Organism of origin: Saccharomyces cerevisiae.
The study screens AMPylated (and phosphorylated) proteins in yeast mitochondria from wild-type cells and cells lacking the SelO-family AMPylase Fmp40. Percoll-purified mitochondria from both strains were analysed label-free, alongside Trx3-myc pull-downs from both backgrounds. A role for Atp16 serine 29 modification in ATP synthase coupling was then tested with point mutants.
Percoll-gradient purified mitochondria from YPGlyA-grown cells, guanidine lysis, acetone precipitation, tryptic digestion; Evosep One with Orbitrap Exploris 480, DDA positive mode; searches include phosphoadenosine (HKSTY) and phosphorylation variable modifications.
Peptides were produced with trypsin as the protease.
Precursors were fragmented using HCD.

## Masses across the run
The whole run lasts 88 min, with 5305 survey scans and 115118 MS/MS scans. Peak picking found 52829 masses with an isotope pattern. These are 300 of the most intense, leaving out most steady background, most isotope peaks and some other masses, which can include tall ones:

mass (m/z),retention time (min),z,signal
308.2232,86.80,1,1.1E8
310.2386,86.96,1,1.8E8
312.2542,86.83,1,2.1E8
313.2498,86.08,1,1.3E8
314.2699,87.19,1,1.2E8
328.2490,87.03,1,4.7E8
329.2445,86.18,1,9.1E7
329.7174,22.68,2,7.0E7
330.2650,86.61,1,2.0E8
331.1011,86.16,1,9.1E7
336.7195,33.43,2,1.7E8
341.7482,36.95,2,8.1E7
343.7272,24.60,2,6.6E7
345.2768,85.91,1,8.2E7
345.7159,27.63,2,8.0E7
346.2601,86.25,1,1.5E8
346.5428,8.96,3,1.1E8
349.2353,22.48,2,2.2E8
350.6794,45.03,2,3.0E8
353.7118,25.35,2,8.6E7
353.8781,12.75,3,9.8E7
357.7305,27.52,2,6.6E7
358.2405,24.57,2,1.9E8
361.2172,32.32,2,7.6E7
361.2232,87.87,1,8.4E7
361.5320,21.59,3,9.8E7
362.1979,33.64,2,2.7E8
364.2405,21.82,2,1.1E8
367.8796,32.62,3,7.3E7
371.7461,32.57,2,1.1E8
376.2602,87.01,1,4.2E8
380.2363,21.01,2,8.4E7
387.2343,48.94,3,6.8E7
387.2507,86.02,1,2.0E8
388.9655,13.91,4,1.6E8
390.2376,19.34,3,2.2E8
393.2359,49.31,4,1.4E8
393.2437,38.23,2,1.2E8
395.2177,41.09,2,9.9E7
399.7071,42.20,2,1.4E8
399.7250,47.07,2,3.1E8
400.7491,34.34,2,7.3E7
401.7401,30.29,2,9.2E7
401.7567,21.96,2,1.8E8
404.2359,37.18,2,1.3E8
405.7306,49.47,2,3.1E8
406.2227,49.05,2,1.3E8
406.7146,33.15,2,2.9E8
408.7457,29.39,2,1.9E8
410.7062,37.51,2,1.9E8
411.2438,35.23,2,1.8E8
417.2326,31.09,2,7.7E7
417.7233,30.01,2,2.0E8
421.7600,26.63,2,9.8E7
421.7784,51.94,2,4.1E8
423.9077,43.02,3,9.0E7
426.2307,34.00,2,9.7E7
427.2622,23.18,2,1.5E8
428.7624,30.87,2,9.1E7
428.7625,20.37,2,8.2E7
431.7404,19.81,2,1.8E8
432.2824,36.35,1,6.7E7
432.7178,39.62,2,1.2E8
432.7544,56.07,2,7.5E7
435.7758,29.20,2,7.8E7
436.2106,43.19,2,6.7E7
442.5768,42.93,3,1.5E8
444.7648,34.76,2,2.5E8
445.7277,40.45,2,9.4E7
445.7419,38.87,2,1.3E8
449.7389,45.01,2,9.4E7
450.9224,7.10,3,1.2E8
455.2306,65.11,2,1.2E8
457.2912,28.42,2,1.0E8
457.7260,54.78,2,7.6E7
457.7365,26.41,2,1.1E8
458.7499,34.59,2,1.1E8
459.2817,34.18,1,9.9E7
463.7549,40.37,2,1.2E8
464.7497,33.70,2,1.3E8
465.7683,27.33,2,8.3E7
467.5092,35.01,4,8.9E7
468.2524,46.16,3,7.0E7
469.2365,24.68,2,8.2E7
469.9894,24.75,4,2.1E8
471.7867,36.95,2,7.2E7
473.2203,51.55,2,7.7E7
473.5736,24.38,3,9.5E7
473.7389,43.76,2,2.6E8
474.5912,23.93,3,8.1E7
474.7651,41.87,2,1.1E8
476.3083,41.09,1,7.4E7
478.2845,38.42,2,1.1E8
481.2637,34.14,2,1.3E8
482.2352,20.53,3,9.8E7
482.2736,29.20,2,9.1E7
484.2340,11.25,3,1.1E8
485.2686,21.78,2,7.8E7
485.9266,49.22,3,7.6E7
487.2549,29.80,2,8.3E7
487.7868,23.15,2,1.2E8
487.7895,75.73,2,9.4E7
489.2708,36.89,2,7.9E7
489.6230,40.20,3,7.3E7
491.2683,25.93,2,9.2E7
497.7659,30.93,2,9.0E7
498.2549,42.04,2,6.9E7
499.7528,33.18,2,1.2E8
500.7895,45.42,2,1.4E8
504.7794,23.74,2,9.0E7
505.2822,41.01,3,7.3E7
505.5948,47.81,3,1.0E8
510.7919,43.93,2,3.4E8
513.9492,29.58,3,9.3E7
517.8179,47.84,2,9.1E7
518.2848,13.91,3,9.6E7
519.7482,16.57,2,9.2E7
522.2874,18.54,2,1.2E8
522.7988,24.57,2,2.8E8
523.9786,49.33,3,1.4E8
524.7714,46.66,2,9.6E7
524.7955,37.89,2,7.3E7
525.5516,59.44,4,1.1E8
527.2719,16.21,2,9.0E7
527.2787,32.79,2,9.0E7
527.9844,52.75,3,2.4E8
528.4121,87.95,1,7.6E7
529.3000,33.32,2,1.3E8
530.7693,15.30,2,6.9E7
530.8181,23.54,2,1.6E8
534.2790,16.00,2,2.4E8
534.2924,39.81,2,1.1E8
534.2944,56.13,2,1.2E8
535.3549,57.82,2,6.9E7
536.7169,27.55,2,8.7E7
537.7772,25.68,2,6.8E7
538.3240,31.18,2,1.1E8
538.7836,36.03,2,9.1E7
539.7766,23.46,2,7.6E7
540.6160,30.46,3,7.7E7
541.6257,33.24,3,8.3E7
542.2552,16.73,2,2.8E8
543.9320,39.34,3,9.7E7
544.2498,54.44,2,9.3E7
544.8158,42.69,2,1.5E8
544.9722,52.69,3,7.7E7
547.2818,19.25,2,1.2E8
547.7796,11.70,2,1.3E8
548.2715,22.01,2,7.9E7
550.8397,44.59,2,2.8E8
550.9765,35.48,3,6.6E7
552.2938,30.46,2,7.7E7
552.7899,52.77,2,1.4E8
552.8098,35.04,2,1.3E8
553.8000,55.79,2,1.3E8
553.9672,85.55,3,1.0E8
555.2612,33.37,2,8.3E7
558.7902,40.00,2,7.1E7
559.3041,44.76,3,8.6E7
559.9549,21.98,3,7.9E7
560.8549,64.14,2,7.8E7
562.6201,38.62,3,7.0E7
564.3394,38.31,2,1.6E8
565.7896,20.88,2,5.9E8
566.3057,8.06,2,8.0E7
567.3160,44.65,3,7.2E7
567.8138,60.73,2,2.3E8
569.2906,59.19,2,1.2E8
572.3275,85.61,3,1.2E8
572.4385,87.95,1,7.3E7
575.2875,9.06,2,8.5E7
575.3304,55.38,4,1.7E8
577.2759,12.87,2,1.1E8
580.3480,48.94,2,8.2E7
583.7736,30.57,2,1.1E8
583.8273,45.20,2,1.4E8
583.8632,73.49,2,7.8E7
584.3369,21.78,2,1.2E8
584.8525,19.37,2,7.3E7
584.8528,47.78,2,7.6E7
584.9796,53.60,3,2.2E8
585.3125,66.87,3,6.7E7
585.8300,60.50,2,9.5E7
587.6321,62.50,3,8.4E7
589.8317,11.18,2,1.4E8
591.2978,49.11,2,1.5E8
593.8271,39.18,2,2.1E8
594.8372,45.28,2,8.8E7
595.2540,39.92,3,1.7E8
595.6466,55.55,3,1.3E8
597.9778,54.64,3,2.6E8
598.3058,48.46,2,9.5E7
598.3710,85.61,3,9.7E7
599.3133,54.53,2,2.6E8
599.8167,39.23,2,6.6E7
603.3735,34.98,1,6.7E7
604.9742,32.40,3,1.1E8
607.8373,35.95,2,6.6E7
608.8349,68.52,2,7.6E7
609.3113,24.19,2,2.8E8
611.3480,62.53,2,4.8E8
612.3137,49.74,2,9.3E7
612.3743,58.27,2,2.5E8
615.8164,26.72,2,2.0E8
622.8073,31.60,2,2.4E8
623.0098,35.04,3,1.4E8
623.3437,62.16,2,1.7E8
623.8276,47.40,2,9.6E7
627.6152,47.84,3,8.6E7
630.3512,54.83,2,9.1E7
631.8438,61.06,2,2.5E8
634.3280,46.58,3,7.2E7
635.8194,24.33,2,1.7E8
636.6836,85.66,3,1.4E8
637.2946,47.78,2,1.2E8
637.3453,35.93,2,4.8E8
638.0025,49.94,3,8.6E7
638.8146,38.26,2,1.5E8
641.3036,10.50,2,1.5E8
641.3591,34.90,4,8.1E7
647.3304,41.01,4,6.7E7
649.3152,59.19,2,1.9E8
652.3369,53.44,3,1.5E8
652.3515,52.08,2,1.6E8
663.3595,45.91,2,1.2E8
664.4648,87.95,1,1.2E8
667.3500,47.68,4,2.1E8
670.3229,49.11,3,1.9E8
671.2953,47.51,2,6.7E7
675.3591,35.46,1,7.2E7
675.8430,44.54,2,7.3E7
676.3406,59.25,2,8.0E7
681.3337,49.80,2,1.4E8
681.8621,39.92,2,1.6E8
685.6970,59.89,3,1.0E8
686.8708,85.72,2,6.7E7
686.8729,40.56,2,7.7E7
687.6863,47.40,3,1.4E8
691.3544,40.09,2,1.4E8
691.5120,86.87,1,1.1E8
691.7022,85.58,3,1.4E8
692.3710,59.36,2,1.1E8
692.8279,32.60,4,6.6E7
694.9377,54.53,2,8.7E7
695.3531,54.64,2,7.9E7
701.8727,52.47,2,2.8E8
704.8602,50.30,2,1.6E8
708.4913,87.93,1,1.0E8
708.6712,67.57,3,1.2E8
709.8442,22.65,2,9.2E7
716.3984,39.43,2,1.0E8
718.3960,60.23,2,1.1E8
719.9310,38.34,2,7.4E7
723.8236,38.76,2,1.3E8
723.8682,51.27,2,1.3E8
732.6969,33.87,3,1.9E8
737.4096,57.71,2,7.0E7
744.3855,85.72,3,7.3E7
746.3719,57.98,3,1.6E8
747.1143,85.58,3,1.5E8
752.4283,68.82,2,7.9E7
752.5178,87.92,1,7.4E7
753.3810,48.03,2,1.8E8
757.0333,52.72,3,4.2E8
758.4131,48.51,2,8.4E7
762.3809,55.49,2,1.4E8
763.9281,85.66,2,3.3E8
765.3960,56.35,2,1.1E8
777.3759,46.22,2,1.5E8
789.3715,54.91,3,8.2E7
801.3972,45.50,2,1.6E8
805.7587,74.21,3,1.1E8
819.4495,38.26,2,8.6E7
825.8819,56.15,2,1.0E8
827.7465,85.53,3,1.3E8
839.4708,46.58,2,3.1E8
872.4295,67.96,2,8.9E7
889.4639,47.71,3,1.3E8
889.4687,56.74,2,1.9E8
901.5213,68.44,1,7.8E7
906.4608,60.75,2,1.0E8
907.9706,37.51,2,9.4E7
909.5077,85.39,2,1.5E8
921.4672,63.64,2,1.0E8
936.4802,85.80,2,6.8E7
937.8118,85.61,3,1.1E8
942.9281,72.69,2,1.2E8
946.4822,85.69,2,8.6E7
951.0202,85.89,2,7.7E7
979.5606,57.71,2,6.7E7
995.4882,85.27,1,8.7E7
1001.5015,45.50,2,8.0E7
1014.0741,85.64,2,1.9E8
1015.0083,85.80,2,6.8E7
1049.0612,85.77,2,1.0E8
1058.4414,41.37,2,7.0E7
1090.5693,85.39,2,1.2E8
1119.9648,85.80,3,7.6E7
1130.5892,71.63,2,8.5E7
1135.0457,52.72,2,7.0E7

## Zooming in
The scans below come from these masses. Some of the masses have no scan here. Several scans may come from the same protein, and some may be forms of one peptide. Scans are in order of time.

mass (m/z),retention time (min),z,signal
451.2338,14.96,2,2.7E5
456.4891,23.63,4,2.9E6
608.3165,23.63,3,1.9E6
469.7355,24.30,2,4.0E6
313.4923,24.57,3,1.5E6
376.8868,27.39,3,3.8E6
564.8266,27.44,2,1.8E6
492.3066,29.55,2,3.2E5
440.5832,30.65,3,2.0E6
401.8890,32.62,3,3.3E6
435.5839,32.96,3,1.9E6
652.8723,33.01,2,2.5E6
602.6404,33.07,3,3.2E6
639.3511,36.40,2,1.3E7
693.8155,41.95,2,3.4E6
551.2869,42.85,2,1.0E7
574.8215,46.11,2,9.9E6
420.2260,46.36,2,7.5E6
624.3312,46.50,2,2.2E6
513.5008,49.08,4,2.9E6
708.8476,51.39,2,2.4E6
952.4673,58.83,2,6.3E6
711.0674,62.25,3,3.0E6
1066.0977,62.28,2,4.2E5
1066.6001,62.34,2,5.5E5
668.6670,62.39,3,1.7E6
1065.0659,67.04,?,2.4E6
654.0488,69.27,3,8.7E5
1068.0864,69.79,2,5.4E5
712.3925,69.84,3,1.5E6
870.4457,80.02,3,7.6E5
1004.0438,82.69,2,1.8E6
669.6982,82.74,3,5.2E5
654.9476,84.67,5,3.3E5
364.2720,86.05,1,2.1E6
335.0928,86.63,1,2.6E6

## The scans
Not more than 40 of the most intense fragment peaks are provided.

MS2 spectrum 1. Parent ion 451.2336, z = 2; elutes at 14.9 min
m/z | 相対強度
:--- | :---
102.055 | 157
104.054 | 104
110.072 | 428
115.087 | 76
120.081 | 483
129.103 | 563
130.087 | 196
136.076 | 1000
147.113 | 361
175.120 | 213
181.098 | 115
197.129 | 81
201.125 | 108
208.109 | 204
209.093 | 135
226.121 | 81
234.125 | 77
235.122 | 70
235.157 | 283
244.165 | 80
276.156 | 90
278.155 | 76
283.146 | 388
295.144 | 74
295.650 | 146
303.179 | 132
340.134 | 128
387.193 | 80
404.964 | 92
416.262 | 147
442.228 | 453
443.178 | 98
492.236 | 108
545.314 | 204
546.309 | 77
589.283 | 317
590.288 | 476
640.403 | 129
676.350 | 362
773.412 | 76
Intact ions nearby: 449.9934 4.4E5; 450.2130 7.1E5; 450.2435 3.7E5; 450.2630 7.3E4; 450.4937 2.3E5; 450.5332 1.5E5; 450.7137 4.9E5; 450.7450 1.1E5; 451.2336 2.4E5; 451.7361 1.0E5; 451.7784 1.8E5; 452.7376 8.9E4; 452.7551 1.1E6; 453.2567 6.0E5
Plausible peptides:
1) QPMELQR | firm
Peak assignments: 102.06: imm. E, 104.05: imm. M, 175.12: y1, 208.11: b2-18, 209.09: b2-17, 226.12: b2, 303.18: y2, 340.13: b3-17, 416.26: y3, 442.23: p-18^2, 545.31: y4, 676.35: y5, 773.41: y6

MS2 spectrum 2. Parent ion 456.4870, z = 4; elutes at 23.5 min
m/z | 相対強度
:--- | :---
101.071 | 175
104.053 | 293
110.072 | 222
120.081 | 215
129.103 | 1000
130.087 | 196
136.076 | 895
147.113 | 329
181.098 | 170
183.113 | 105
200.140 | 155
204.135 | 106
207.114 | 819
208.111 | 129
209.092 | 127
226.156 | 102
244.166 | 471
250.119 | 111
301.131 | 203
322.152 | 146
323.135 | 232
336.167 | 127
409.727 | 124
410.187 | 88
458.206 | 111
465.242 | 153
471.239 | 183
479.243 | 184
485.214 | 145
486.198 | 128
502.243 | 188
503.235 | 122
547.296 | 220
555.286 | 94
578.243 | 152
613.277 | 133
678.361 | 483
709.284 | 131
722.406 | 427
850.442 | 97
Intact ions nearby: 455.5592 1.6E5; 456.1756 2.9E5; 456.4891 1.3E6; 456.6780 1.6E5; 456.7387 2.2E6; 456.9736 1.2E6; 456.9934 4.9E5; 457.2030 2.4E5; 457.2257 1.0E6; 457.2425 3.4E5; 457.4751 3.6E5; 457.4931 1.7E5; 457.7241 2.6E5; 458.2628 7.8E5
Plausible peptides:
1) QPNYQVGDAKPLHMPK | good
Peak assignments: 101.07: a1, 104.05: imm. M, 110.07: imm. H, 129.10: y1-18, 130.09: y1-17, 136.08: imm. Y, 147.11: y1, 200.14: AK internal, 208.11: b2-18, 209.09: b2-17, 226.16: y2-18, 244.17: y2, 322.15: b3-18, 323.14: b3-17, 479.24: PLHM internal, 485.21: b4-18, 486.20: b4-17, 547.30: y10^2, 613.28: b5-18, 722.41: y6

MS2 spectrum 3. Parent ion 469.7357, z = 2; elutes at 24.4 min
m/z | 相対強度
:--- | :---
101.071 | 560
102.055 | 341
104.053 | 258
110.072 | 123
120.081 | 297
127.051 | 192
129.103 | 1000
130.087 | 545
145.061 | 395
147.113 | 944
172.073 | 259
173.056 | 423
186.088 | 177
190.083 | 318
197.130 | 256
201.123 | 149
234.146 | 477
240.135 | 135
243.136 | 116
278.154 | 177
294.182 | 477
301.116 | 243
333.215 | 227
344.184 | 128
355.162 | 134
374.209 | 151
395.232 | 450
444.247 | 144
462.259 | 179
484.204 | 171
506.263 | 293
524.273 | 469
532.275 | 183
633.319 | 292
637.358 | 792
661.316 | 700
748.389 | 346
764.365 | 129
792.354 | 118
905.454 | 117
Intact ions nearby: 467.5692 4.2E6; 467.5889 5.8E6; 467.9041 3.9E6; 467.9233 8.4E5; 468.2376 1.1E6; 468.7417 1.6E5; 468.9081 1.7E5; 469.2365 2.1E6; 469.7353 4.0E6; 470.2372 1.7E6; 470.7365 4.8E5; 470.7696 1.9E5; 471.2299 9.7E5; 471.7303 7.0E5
Plausible peptides:
1) DGQLETFK with an M+1 precursor | good
2) RFPMEMK | speculative
More than one peptide fits the precursor and some of the fragments.
Peak assignments, taking the likeliest candidate: 101.07: imm. Q, 102.06: imm. E, 120.08: imm. F, 129.10: y1-18, 130.09: y1-17, 145.06: a2, 147.11: y1, 173.06: b2, 186.09: GQ internal, 243.14: LE internal, 294.18: y2, 301.12: b3, 344.18: LET internal, 374.21: y6-18^2, 395.23: y3, 506.26: y4-18, 524.27: y4, 637.36: y5, 748.39: y6-17

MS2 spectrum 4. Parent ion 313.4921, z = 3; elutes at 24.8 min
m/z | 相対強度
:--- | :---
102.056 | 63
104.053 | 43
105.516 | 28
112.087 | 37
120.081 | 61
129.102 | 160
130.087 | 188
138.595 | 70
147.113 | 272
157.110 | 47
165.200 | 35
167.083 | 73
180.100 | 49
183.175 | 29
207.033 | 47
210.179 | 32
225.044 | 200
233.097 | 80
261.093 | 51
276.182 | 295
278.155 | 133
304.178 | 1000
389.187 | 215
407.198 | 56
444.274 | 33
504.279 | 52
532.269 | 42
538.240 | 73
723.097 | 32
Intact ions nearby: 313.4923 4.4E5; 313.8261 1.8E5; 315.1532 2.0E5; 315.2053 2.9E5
Plausible peptides:
1) RFPMEMK | firm
Peak assignments: 102.06: imm. E, 104.05: imm. M, 112.09: imm. R-17, 120.08: imm. F, 129.10: y1-18, 130.09: y1-17, 147.11: y1, 233.10: ME-28 internal, 261.09: ME internal, 276.18: a2, 278.16: y2, 304.18: b2, 389.19: y3-18, 407.20: y3, 504.28: a4, 532.27: b4, 538.24: y4

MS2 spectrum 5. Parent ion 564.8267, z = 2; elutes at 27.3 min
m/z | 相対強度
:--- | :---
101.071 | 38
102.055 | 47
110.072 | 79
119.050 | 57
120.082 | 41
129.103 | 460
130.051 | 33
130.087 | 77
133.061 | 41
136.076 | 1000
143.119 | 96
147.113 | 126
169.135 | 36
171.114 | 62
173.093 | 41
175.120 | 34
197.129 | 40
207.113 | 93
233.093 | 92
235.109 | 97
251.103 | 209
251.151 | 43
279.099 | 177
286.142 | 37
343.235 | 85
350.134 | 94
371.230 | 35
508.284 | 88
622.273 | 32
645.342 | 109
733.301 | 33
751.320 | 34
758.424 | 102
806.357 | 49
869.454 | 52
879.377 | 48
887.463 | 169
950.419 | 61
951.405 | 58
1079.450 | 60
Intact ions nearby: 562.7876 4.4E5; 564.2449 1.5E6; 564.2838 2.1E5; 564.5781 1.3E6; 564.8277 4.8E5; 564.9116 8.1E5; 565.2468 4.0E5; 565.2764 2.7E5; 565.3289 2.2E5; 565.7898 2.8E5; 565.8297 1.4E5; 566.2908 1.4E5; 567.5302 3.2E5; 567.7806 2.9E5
Plausible peptides:
1) IKELGPTGWK | firm
Peak assignments: 102.06: imm. E, 129.10: y1-18, 130.09: y1-17, 147.11: y1, 343.24: a3, 371.23: b3, 508.28: y9^2, 645.34: y6, 758.42: y7, 869.45: y8-18, 887.46: y8

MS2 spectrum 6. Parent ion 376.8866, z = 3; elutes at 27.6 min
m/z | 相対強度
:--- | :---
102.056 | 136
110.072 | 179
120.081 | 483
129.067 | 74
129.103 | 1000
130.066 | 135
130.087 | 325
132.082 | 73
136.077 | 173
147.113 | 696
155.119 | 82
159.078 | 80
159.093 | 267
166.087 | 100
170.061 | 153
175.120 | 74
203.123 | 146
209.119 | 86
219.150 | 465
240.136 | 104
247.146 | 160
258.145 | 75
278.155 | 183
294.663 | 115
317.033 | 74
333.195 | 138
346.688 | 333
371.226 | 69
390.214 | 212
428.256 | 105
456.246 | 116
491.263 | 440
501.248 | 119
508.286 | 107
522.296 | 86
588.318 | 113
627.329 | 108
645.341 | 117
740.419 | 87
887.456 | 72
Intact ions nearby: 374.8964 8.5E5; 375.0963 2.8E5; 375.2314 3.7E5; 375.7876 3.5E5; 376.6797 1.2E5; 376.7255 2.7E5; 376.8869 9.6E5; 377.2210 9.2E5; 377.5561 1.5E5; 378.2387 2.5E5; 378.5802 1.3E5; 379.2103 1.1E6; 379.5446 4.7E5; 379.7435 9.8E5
The same neutral mass as scan 5, in a different charge state and at about the same time. The peaks in common include scan 5's b3, y1, y6, y8 and y9^2.
Plausible peptides:
1) IKELGPTGWK | firm
Peak assignments: 102.06: imm. E, 129.10: y1-18, 130.09: y1-17, 147.11: y1, 159.09: imm. W, 294.66: y5^2, 333.20: y2, 371.23: b3, 390.21: y3, 428.26: KELG internal, 491.26: y4, 508.29: y9^2, 588.32: y5, 627.33: y6-18, 645.34: y6, 740.42: y7-18, 887.46: y8

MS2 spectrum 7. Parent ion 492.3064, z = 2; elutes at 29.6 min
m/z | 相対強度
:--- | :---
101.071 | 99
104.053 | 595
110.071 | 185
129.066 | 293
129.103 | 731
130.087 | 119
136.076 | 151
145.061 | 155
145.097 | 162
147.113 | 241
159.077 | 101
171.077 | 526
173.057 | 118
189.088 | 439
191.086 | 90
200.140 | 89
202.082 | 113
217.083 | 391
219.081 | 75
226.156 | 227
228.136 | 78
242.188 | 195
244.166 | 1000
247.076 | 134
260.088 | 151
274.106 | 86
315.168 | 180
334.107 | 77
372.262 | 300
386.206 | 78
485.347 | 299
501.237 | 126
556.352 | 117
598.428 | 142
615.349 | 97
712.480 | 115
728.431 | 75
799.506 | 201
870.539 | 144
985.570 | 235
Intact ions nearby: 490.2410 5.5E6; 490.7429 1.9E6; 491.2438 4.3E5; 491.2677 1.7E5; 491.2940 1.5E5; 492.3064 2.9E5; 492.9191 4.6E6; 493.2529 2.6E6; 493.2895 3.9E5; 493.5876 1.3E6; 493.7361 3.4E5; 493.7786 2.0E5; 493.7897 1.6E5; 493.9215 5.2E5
Plausible peptides:
1) KWLPNVVK | good
Peak assignments: 129.10: y1-18, 130.09: y1-17, 147.11: y1, 556.35: y5
Probable second peptide in the scan: TDGSMDASNILKPK (3+), giving 217.08: b2, 244.17: y2, 274.11: b3, 372.26: y3, 485.35: y4, 598.43: y5, 799.51: y7, 870.54: y8, 985.57: y9

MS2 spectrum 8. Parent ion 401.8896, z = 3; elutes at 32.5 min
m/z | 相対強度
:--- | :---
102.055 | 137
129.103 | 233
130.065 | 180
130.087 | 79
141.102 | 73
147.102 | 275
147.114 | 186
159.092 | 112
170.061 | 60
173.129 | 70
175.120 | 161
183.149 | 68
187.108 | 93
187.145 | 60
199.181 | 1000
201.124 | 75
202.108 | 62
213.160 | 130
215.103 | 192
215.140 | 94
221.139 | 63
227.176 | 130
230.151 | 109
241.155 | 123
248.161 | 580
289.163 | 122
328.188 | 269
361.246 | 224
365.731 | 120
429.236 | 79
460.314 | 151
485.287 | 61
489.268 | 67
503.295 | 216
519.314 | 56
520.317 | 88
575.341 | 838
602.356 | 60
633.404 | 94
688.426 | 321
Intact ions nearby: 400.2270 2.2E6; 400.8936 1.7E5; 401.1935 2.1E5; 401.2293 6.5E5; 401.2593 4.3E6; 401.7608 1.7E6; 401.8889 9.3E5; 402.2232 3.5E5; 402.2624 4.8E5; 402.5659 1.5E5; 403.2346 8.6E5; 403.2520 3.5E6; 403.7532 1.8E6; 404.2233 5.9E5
Plausible peptides:
1) KGLWSETLNR | good
Peak assignments: 102.06: imm. E, 141.10: b3-18^2, 159.09: imm. W, 175.12: y1, 289.16: y2, 485.29: b4, 503.30: y4
Probable second peptide in the scan: LIDVITK (2+), giving 147.11: y1, 227.18: b2, 248.16: y2, 361.25: y3, 460.31: y4, 575.34: y5, 688.43: y6

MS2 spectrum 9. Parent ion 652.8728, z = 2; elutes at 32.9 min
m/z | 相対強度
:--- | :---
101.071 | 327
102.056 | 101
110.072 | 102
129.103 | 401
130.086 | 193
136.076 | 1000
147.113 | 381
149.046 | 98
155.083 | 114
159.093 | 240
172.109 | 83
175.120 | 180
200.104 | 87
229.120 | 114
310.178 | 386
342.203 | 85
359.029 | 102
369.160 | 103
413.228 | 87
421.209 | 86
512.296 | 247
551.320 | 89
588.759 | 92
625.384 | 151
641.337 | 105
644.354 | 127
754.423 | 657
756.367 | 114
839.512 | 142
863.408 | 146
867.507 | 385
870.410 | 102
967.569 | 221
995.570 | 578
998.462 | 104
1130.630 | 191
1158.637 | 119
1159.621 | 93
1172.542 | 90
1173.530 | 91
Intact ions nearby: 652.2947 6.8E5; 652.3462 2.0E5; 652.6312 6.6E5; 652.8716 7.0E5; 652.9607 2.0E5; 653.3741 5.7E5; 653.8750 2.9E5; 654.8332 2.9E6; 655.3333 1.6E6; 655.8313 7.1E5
Plausible peptides:
1) RNLQLELQYK | firm
Peak assignments: 101.07: imm. Q, 102.06: imm. E, 129.10: y1-18, 130.09: y1-17, 136.08: imm. Y, 147.11: y1, 310.18: y2, 421.21: y3-17, 512.30: b4, 551.32: y4, 625.38: b5, 644.35: p-17^2, 754.42: b6, 839.51: a7, 867.51: b7, 967.57: a8, 995.57: b8, 1130.63: y9-18, 1158.64: b9
Probable second peptide in the scan: QAWAYYSSGANDEVTHR (3+), giving 175.12: y1, 200.10: b2, 413.23: y3, 641.34: y5, 756.37: y6, 870.41: y7, 1172.54: y11

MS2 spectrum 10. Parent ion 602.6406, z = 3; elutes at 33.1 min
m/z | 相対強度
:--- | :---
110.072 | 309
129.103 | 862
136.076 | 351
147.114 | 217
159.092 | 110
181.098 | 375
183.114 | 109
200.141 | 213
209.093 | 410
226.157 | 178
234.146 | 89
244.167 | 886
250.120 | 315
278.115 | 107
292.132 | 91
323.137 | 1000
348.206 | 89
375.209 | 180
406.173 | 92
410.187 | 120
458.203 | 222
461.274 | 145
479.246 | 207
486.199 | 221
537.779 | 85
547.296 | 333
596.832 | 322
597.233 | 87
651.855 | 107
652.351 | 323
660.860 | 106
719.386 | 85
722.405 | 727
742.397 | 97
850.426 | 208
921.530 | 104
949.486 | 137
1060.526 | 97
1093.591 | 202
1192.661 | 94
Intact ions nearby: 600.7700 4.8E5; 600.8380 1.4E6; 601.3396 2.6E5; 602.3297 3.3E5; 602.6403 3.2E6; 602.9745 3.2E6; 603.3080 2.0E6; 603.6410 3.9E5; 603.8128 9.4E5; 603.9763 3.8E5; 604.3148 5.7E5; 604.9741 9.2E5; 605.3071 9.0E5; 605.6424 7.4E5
Against scan 2, the neutral mass is about 17.02 Da lighter. Shared peaks include that scan's y1, y2, y6 and y10^2.
Plausible peptides:
1) [Gln->pyro-Glu]-QPNYQVGDAKPLHMPK | firm
Peak assignments: 110.07: imm. H, 129.10: y1-18, 136.08: imm. Y, 147.11: y1, 181.10: a2, 200.14: AK internal, 209.09: b2, 226.16: y2-18, 244.17: y2, 250.12: NY-28 internal, 278.12: NY internal, 292.13: YQ internal, 323.14: b3, 348.21: PLH internal, 375.21: y3, 406.17: NYQ internal, 458.20: a4, 461.27: y8^2, 479.25: PLHM internal, 486.20: b4, 547.30: y10^2, 596.83: y11^2, 597.23: b5-17, 651.86: y12-18^2, 652.35: y12-17^2, 660.86: y12^2, 722.41: y6, 742.40: y13^2, 921.53: y8, 1093.59: y10, 1192.66: y11

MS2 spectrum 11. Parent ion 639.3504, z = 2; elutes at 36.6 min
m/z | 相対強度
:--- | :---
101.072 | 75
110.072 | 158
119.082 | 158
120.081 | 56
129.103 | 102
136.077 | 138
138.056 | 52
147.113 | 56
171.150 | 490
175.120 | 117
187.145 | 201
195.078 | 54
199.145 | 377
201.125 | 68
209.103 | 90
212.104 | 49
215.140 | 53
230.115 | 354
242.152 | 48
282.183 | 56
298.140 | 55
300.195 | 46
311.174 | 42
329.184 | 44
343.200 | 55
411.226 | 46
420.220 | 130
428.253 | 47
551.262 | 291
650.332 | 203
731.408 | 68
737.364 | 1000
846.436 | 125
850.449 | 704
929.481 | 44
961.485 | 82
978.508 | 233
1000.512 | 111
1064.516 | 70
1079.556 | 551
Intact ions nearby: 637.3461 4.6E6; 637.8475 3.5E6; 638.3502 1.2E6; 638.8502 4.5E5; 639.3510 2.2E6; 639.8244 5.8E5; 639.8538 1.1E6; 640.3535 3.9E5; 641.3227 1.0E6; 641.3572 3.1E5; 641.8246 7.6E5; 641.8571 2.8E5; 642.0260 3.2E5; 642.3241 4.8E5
Plausible peptides:
1) VVTQLSVMSASR | firm
Peak assignments: 101.07: imm. Q, 171.15: a2, 175.12: y1, 199.15: b2, 201.13: VT internal, 212.10: TQ-18 internal, 230.12: TQ internal, 242.15: QL internal, 282.18: b3-18, 300.20: b3, 311.17: VTQ-18 internal, 329.18: VTQ internal, 343.20: TQL internal, 411.23: b4-17, 420.22: y4, 428.25: b4, 551.26: y5, 650.33: y6, 737.36: y7, 850.45: y8, 961.49: y9-17, 978.51: y9, 1079.56: y10

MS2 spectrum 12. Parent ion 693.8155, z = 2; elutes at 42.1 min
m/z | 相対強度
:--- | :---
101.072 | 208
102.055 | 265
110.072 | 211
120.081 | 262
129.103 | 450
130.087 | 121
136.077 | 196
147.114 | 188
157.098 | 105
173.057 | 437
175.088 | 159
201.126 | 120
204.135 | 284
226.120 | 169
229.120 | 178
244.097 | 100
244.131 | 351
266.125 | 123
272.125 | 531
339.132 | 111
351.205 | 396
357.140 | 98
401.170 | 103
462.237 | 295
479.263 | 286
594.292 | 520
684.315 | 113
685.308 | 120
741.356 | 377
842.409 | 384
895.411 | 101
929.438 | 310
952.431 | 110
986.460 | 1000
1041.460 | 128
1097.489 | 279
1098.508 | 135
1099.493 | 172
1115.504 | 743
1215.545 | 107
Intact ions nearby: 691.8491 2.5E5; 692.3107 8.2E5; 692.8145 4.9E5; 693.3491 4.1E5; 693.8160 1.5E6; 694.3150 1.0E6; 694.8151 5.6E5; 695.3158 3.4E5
Plausible peptides:
1) DGVEGSTFDQFGK | firm
Peak assignments: 101.07: imm. Q, 102.06: imm. E, 120.08: imm. F, 129.10: y1-18, 130.09: y1-17, 147.11: y1, 157.10: GV internal, 173.06: b2, 201.13: VE-28 internal, 204.14: y2, 229.12: VE internal, 244.13: a3, 272.13: b3, 351.21: y3, 401.17: b4, 462.24: y4-17, 479.26: y4, 594.29: y5, 685.31: p-17^2, 741.36: y6, 842.41: y7, 929.44: y8, 986.46: y9, 1097.49: y10-18, 1115.50: y10

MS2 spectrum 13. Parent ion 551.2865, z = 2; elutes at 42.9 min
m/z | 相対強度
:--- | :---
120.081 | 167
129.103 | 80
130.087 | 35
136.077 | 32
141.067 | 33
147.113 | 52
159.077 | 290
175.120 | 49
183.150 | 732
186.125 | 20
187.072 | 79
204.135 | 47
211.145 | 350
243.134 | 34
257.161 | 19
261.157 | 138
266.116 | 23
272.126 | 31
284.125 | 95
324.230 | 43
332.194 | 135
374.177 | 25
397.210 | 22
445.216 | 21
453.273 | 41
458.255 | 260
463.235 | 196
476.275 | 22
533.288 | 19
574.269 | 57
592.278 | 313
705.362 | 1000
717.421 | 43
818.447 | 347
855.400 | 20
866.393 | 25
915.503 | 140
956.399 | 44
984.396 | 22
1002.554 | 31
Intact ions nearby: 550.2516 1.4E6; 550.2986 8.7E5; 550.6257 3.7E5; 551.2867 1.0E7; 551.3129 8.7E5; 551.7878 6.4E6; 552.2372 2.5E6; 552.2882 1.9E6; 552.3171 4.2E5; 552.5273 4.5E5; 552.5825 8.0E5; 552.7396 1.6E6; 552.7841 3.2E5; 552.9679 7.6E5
Plausible peptides:
1) DAPIIEMAGGK | firm
Peak assignments: 129.10: y1-18, 130.09: y1-17, 147.11: y1, 159.08: a2, 183.15: PI-28 internal, 186.13: y2-18, 187.07: b2, 204.14: y2, 211.15: PI internal, 243.13: IE internal, 261.16: y3, 266.12: b3-18, 284.13: b3, 324.23: PII internal, 332.19: y4, 374.18: IEM internal, 397.21: b4, 445.22: IEMA internal, 453.27: PIIE internal, 458.26: y9^2, 463.24: y5, 574.27: y6-18, 592.28: y6, 705.36: y7, 818.45: y8, 915.50: y9

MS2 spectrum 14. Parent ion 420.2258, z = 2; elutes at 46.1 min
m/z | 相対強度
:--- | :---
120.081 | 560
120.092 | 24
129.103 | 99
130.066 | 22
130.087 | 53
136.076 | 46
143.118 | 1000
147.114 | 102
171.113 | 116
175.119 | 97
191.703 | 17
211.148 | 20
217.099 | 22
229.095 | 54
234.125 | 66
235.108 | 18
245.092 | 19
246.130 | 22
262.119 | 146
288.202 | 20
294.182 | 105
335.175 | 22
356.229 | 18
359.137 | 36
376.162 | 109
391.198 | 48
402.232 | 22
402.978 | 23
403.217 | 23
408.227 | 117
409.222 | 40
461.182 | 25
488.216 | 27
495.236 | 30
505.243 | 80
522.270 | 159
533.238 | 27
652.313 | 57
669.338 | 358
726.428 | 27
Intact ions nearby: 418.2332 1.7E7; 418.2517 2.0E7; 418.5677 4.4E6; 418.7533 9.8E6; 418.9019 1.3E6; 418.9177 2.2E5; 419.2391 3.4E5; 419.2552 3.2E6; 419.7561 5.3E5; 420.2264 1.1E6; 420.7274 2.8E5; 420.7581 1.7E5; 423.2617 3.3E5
Plausible peptides:
1) GLFNNFK | firm
Peak assignments: 120.08: imm. F, 129.10: y1-18, 130.09: y1-17, 143.12: a2, 147.11: y1, 171.11: b2, 229.10: NN internal, 234.13: FN-28 internal, 262.12: FN internal, 294.18: y2, 335.18: y5^2, 376.16: FNN internal, 391.20: y3-17, 408.23: y3, 505.24: y4-17, 522.27: y4, 652.31: y5-17, 669.34: y5

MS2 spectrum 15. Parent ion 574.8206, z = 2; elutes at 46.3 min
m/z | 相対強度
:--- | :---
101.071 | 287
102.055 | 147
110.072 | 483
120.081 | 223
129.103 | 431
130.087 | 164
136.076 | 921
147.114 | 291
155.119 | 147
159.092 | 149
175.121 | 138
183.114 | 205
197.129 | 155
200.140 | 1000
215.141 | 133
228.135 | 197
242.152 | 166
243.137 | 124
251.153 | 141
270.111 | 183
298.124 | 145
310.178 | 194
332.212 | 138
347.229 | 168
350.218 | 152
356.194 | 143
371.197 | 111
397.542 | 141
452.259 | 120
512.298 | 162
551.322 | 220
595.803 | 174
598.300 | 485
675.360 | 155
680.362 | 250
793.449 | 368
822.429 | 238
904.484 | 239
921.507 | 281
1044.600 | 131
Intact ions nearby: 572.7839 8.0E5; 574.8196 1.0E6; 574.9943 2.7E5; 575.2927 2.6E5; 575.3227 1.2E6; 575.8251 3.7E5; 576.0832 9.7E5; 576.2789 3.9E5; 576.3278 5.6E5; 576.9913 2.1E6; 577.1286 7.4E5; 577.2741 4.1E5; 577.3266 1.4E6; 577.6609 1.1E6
Relative to scan 9, the neutral mass is about 156.10 Da lighter. Shared peaks include scan 9's y1, y2 and y4. Moved by the same mass: scan 9's b4 to 356.19 (b3 here).
Plausible peptides:
1) NLQLELQYK | firm
Peak assignments: 101.07: imm. Q, 102.06: imm. E, 129.10: y1-18, 130.09: y1-17, 136.08: imm. Y, 147.11: y1, 200.14: a2, 215.14: LE-28 internal, 228.14: b2, 242.15: LQ internal, 243.14: LE internal, 310.18: y2, 356.19: b3, 551.32: y4, 680.36: y5, 793.45: y6, 904.48: y7-17, 921.51: y7

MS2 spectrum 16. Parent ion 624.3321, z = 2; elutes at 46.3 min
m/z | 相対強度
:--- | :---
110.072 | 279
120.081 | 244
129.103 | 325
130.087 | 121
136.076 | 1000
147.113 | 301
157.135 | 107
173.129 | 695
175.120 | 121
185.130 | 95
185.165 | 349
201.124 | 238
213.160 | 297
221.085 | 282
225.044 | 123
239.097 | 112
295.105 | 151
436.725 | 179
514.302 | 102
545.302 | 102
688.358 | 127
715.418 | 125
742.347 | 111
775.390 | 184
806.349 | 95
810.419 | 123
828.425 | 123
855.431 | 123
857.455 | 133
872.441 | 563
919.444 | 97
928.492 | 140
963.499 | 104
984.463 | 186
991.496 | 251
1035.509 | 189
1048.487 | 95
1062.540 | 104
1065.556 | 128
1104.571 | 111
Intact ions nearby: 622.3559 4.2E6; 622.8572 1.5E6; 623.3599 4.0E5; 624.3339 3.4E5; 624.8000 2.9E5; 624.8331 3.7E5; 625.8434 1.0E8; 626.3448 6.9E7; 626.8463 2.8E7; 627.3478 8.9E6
Plausible peptides:
1) LVYPSWAQGAR | firm
Peak assignments: 136.08: imm. Y, 175.12: y1, 185.17: a2, 213.16: b2, 436.73: y8^2, 688.36: y6, 775.39: y7, 872.44: y8, 1035.51: y9

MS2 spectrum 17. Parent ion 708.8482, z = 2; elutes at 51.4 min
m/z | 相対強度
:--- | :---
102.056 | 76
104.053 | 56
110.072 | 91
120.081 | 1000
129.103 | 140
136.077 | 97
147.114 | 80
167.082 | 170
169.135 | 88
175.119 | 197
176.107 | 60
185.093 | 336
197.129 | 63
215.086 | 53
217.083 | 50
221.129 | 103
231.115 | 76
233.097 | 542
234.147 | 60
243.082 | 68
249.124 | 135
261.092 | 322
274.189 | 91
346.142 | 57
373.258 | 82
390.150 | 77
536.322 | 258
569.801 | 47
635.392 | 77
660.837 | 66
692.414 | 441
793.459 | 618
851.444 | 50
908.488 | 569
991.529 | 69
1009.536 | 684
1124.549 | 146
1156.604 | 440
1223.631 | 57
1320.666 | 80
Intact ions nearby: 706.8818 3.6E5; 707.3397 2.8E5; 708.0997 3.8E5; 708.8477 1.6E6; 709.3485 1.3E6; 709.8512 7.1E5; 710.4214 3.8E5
Plausible peptides:
1) EMFTDTGVYVVR | firm
Peak assignments: 102.06: a1, 104.05: imm. M, 120.08: imm. F, 136.08: imm. Y, 175.12: y1, 217.08: TD internal, 221.13: FT-28 internal, 231.12: FT-18 internal, 233.10: a2, 243.08: b2-18, 249.12: FT internal, 261.09: b2, 274.19: y2, 373.26: y3, 390.15: b3-18, 536.32: y4, 569.80: y10-18^2, 635.39: y5, 692.41: y6, 793.46: y7, 908.49: y8, 991.53: y9-18, 1009.54: y9, 1156.60: y10

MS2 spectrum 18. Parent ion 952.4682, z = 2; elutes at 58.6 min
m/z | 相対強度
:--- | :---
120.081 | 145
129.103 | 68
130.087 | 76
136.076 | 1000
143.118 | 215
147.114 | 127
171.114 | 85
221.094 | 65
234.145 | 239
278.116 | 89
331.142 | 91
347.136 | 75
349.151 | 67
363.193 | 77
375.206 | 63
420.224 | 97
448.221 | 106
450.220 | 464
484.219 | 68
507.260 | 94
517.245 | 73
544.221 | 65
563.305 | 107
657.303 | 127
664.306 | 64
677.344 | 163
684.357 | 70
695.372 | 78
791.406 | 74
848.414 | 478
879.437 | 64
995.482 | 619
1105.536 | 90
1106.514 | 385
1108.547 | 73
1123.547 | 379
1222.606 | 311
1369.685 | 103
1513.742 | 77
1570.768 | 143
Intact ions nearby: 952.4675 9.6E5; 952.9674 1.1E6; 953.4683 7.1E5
Plausible peptides:
1) GLYGGSFVQFGNNISESK | firm
Peak assignments: 120.08: imm. F, 129.10: y1-18, 130.09: y1-17, 136.08: imm. Y, 143.12: a2, 147.11: y1, 171.11: b2, 221.09: YG internal, 234.15: y2, 278.12: YGG internal, 349.15: GGSF internal, 363.19: y3, 375.21: FVQ internal, 420.22: a5, 448.22: b5, 450.22: y4, 517.25: b6-18, 563.31: y5, 664.31: b7-18, 677.34: y6, 848.41: y8, 995.48: y9, 1105.54: y10-18, 1106.51: y10-17, 1123.55: y10, 1222.61: y11, 1369.69: y12, 1513.74: y14, 1570.77: y15

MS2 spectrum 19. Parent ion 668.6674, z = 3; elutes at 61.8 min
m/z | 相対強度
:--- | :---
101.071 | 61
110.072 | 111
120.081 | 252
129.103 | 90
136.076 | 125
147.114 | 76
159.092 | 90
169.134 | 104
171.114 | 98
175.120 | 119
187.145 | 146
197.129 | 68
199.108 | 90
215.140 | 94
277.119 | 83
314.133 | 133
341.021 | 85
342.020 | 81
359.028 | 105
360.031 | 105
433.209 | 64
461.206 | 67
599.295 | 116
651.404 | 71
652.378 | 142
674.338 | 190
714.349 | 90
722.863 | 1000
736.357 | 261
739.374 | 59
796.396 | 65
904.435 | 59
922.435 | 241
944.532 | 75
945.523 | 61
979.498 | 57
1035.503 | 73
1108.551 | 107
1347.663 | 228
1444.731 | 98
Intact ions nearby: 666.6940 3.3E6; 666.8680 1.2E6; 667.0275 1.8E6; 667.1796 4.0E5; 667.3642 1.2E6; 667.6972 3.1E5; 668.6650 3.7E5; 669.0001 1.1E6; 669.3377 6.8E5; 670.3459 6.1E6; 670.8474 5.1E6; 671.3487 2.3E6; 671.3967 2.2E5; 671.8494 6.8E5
Plausible peptides:
1) VPTDFPPNTLWHYNFR | firm
Peak assignments: 110.07: imm. H, 120.08: imm. F, 136.08: imm. Y, 159.09: imm. W, 169.13: a2, 171.11: PT-28 internal, 175.12: y1, 187.15: TL-28 internal, 197.13: b2, 199.11: PT internal, 215.14: TL internal, 314.13: PTD internal, 461.21: PTDF internal, 599.30: y4, 674.34: y10^2, 714.35: y11-17^2, 722.86: y11^2, 736.36: y5, 796.40: y12^2, 904.44: y14^2, 922.44: y6, 1347.66: y10

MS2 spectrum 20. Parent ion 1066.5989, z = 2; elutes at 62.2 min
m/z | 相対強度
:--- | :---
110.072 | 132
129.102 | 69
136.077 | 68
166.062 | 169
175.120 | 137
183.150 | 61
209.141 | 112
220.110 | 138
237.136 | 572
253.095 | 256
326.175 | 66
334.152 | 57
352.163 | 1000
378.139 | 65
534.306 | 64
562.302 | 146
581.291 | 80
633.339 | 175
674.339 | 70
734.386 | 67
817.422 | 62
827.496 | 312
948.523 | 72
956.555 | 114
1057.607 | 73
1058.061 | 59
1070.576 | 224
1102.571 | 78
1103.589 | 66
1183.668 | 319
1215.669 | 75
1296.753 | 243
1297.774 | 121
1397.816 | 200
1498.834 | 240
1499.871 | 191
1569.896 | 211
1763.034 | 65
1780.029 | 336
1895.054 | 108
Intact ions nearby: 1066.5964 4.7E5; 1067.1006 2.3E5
Plausible peptides:
1) VHDPIATTILNEPTVIIER with an M+1 precursor | firm
Peak assignments: 110.07: imm. H, 175.12: y1, 209.14: a2, 237.14: b2, 253.10: HD internal, 326.18: DPI internal, 334.15: b3-18, 352.16: b3, 534.31: a5, 562.30: b5, 633.34: b6, 734.39: b7, 817.42: b8-18, 827.50: y7, 948.52: b9, 956.56: y8, 1070.58: y9, 1183.67: y10, 1296.75: y11, 1397.82: y12, 1498.83: y13, 1569.90: y14, 1780.03: y16, 1895.05: y17

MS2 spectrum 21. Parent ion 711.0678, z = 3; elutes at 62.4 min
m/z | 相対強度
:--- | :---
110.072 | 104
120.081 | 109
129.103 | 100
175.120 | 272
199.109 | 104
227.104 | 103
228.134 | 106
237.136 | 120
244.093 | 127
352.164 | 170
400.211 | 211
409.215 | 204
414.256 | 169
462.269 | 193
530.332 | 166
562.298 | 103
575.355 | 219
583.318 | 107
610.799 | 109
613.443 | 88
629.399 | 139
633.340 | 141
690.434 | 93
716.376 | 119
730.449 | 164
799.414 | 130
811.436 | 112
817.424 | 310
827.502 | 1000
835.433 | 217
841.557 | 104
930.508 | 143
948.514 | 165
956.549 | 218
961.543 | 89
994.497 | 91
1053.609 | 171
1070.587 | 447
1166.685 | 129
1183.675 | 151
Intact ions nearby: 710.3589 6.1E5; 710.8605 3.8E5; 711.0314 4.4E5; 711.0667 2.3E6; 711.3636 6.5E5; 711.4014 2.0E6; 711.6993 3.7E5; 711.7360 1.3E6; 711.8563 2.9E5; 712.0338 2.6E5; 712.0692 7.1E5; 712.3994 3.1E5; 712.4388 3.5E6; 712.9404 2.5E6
Plausible peptides:
1) VHDPIATTILNEPTVIIER | firm
Peak assignments: 110.07: imm. H, 175.12: y1, 199.11: PT internal, 227.10: EP internal, 228.13: LN internal, 237.14: b2, 244.09: NE internal, 352.16: b3, 409.22: b8-18^2, 414.26: y7^2, 530.33: y4, 562.30: b5, 629.40: y5, 633.34: b6, 716.38: b7-18, 730.45: y6, 817.42: b8-18, 827.50: y7, 835.43: b8, 930.51: b9-18, 948.51: b9, 956.55: y8, 1070.59: y9, 1183.68: y10

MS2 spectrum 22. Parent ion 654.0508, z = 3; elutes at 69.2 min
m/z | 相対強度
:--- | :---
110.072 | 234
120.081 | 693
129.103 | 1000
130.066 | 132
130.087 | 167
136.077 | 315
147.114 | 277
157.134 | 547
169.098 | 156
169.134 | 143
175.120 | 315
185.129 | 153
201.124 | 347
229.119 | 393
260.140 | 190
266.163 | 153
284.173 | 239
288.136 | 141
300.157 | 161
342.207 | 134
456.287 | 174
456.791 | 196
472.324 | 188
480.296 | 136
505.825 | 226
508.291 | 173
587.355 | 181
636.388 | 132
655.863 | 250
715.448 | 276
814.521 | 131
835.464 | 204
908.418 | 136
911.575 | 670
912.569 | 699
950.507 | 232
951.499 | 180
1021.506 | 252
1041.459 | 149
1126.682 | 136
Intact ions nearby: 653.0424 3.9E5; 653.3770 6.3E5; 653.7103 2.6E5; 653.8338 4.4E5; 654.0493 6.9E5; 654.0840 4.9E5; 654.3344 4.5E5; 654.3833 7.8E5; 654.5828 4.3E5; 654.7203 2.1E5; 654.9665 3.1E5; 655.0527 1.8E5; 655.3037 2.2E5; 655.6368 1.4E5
Plausible peptides:
1) KFVELFADVPVKDILAR | firm
Peak assignments: 120.08: imm. F, 175.12: y1, 342.21: VEL internal, 456.29: y8^2, 456.79: y8^2+i, 472.32: y4, 505.83: y9^2, 587.36: y5, 715.45: y6, 814.52: y7, 835.46: b7, 911.58: y8, 950.51: b8

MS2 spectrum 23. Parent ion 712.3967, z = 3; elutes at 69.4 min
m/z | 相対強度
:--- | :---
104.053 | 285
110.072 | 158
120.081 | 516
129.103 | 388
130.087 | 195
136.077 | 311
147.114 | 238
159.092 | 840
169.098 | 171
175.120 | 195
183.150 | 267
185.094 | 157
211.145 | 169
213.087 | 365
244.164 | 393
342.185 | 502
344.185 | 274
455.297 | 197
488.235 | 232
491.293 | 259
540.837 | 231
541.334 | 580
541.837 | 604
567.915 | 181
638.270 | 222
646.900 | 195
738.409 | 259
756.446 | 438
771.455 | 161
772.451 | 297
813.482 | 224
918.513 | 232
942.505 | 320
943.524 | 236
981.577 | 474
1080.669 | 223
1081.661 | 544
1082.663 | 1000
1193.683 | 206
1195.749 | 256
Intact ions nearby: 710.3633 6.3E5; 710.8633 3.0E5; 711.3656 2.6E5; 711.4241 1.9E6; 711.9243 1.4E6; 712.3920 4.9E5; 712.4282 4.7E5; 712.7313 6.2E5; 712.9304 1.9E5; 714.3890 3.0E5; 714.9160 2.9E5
Plausible peptides:
1) KLNVPGFWPDPATLNQIPK | good
Peak assignments: 120.08: imm. F, 129.10: y1-18, 130.09: y1-17, 147.11: y1, 159.09: imm. W, 244.16: y2, 455.30: b4, 491.29: y9^2, 756.45: b7, 813.48: y7, 942.51: b8, 981.58: y9

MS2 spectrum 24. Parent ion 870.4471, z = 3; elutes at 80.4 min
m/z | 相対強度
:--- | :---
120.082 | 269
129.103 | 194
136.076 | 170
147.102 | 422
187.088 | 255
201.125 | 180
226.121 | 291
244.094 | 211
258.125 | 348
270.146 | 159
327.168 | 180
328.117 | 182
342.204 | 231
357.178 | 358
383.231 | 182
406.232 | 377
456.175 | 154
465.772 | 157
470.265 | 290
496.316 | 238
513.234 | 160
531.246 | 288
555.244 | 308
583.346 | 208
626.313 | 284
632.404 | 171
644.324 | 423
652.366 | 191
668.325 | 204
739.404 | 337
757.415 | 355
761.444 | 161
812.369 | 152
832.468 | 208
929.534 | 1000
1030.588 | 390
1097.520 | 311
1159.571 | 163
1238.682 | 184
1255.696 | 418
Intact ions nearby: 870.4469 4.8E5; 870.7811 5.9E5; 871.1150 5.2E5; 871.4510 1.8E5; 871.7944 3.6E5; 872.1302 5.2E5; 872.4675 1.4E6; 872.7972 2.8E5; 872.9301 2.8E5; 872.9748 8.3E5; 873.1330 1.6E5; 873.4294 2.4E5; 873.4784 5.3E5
Plausible peptides:
1) AWPDDAGVLSLNDPQTPAELISATK | good
Peak assignments: 129.10: y1-18, 244.09: DAG internal, 258.13: b2, 270.15: TPA internal, 327.17: PQT internal, 328.12: PDD internal, 406.23: y4, 456.18: PDDAG internal, 555.24: PDDAGV internal, 632.40: y6, 761.44: y7, 812.37: b8, 929.53: y9, 1030.59: y10, 1255.70: y12

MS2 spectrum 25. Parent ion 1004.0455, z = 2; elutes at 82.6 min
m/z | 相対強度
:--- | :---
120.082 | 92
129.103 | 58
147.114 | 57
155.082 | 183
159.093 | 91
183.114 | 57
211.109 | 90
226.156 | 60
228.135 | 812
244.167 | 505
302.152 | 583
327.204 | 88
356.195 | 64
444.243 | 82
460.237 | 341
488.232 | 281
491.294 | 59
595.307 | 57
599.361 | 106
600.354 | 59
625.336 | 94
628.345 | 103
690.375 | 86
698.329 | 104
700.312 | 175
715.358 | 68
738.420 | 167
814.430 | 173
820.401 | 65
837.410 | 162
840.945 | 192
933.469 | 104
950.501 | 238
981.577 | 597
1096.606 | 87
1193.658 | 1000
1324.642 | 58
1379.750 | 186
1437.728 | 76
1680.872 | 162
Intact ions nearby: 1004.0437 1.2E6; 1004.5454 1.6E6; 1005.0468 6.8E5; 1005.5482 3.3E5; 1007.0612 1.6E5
Relative to scan 23, this peptide measures about 128.09 Da lighter. Shared peaks include that scan's y1, y2, y9 and y9^2. Moved by the same mass: that scan's b4 to 327.20 (b3 here), b7 to 628.35 (b6 here), b8 to 814.43 (b7 here).
Plausible peptides:
1) LNVPGFWPDPATLNQIPK | firm
Peak assignments: 120.08: imm. F, 129.10: y1-18, 147.11: y1, 155.08: PG internal, 159.09: imm. W, 211.11: b2-17, 226.16: y2-18, 228.14: b2, 244.17: y2, 302.15: PGF internal, 327.20: b3, 356.20: LNQ internal, 488.23: PGFW internal, 491.29: y9^2, 595.31: PDPATL internal, 599.36: y5, 600.35: a6, 625.34: PATLNQ internal, 628.35: b6, 690.38: y12^2, 700.31: PGFWPD internal, 814.43: b7, 840.95: y15^2, 981.58: y9, 1096.61: y10, 1193.66: y11, 1379.75: y12, 1680.87: y15

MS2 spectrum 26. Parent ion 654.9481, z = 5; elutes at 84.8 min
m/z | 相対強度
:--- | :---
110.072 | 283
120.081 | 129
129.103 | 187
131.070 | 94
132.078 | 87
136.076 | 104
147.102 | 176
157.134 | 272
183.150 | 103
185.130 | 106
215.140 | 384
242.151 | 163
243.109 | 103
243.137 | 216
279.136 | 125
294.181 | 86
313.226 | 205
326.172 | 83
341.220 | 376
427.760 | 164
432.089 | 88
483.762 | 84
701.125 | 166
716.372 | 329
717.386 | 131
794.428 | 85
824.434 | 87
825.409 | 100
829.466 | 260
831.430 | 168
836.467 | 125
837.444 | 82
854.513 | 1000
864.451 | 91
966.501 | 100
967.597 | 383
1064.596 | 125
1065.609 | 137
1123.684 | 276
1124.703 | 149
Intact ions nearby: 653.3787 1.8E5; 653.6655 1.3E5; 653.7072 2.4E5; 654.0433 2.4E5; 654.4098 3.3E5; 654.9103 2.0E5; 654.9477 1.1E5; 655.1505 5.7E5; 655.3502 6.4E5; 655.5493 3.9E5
Plausible peptides:
1) LEIDPLVFHDVNHGELTVIYHLGAELGNR | tentative
Peak assignments: 110.07: imm. H, 120.08: imm. F, 136.08: imm. Y, 215.14: a2, 242.15: LGA internal, 243.14: b2, 326.17: IDP internal, 483.76: y9^2, 716.37: y7, 829.47: y8, 966.50: y9, 1064.60: b9

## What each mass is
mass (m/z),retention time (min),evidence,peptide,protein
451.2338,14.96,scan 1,QPMELQR,MRX3
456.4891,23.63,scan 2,QPNYQVGDAKPLHMPK,MRPL24
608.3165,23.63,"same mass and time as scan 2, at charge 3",QPNYQVGDAKPLHMPK,MRPL24
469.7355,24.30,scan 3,DGQLETFK with an M+1 precursor,ACO1
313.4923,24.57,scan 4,RFPMEMK,MRPL28
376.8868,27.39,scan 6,IKELGPTGWK,MRPL24
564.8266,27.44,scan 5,IKELGPTGWK,MRPL24
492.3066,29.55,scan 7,KWLPNVVK,MRPL24
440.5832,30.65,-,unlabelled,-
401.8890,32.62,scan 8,KGLWSETLNR,MRPL24
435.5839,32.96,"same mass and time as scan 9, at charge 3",RNLQLELQYK,MRPL28
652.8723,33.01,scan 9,RNLQLELQYK,MRPL28
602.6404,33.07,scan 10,[Gln->pyro-Glu]-QPNYQVGDAKPLHMPK,MRPL24
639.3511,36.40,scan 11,VVTQLSVMSASR,MRPL28
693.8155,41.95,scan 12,DGVEGSTFDQFGK,AIM25
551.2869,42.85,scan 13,DAPIIEMAGGK,MRPL24
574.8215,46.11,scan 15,NLQLELQYK,MRPL28
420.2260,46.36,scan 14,GLFNNFK,PET100
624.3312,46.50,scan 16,LVYPSWAQGAR,YNL320W
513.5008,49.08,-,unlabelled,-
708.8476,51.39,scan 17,EMFTDTGVYVVR,AIM25
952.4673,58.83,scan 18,GLYGGSFVQFGNNISESK,MRPL24
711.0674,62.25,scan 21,VHDPIATTILNEPTVIIER,AIM25
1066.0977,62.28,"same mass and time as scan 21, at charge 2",VHDPIATTILNEPTVIIER,AIM25
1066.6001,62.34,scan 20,VHDPIATTILNEPTVIIER with an M+1 precursor,AIM25
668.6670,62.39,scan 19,VPTDFPPNTLWHYNFR,MRPL28
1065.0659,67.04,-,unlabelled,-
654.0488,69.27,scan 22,KFVELFADVPVKDILAR,MRPL24
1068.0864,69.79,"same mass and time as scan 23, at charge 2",KLNVPGFWPDPATLNQIPK,PET100
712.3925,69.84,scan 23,KLNVPGFWPDPATLNQIPK,PET100
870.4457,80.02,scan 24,AWPDDAGVLSLNDPQTPAELISATK,MRX3
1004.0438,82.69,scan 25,LNVPGFWPDPATLNQIPK,PET100
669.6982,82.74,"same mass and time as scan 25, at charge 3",LNVPGFWPDPATLNQIPK,PET100
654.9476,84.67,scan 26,LEIDPLVFHDVNHGELTVIYHLGAELGNR (uncertain),"MRX3, if the peptide is right"
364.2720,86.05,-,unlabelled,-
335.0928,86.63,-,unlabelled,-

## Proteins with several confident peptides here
- Scans 1 and 24: 2 peptides of MIOREX complex component 3 (MRX3, P38172). These scans cover residues 33-57 and 60-66 of its 270 residues. Scan 26 may belong here too.
- Scans 2, 5, 6, 7, 8, 10, 13, 18 and 22: 7 peptides of Large ribosomal subunit protein bL28m (MRPL24, P36525). These scans cover residues 35-50, 72-89, 95-112, 144-153, 172-182 and 229-245 of its 258 residues.
- Scans 4, 9, 11, 15 and 19: 5 peptides of Large ribosomal subunit protein mL40 (MRPL28, P36527). These scans cover residues 42-53, 87-96 and 124-146 of its 147 residues.
- Scans 12, 17, 20 and 21: 3 peptides of Altered inheritance rate of mitochondria protein 25 (AIM25, P47140). These scans cover residues 67-85, 211-223 and 256-267 of its 327 residues.
- Scans 14, 23 and 25: 3 peptides of Protein PET100, mitochondrial (PET100, P38958). These scans cover residues 2-8 and 42-60 of its 111 residues.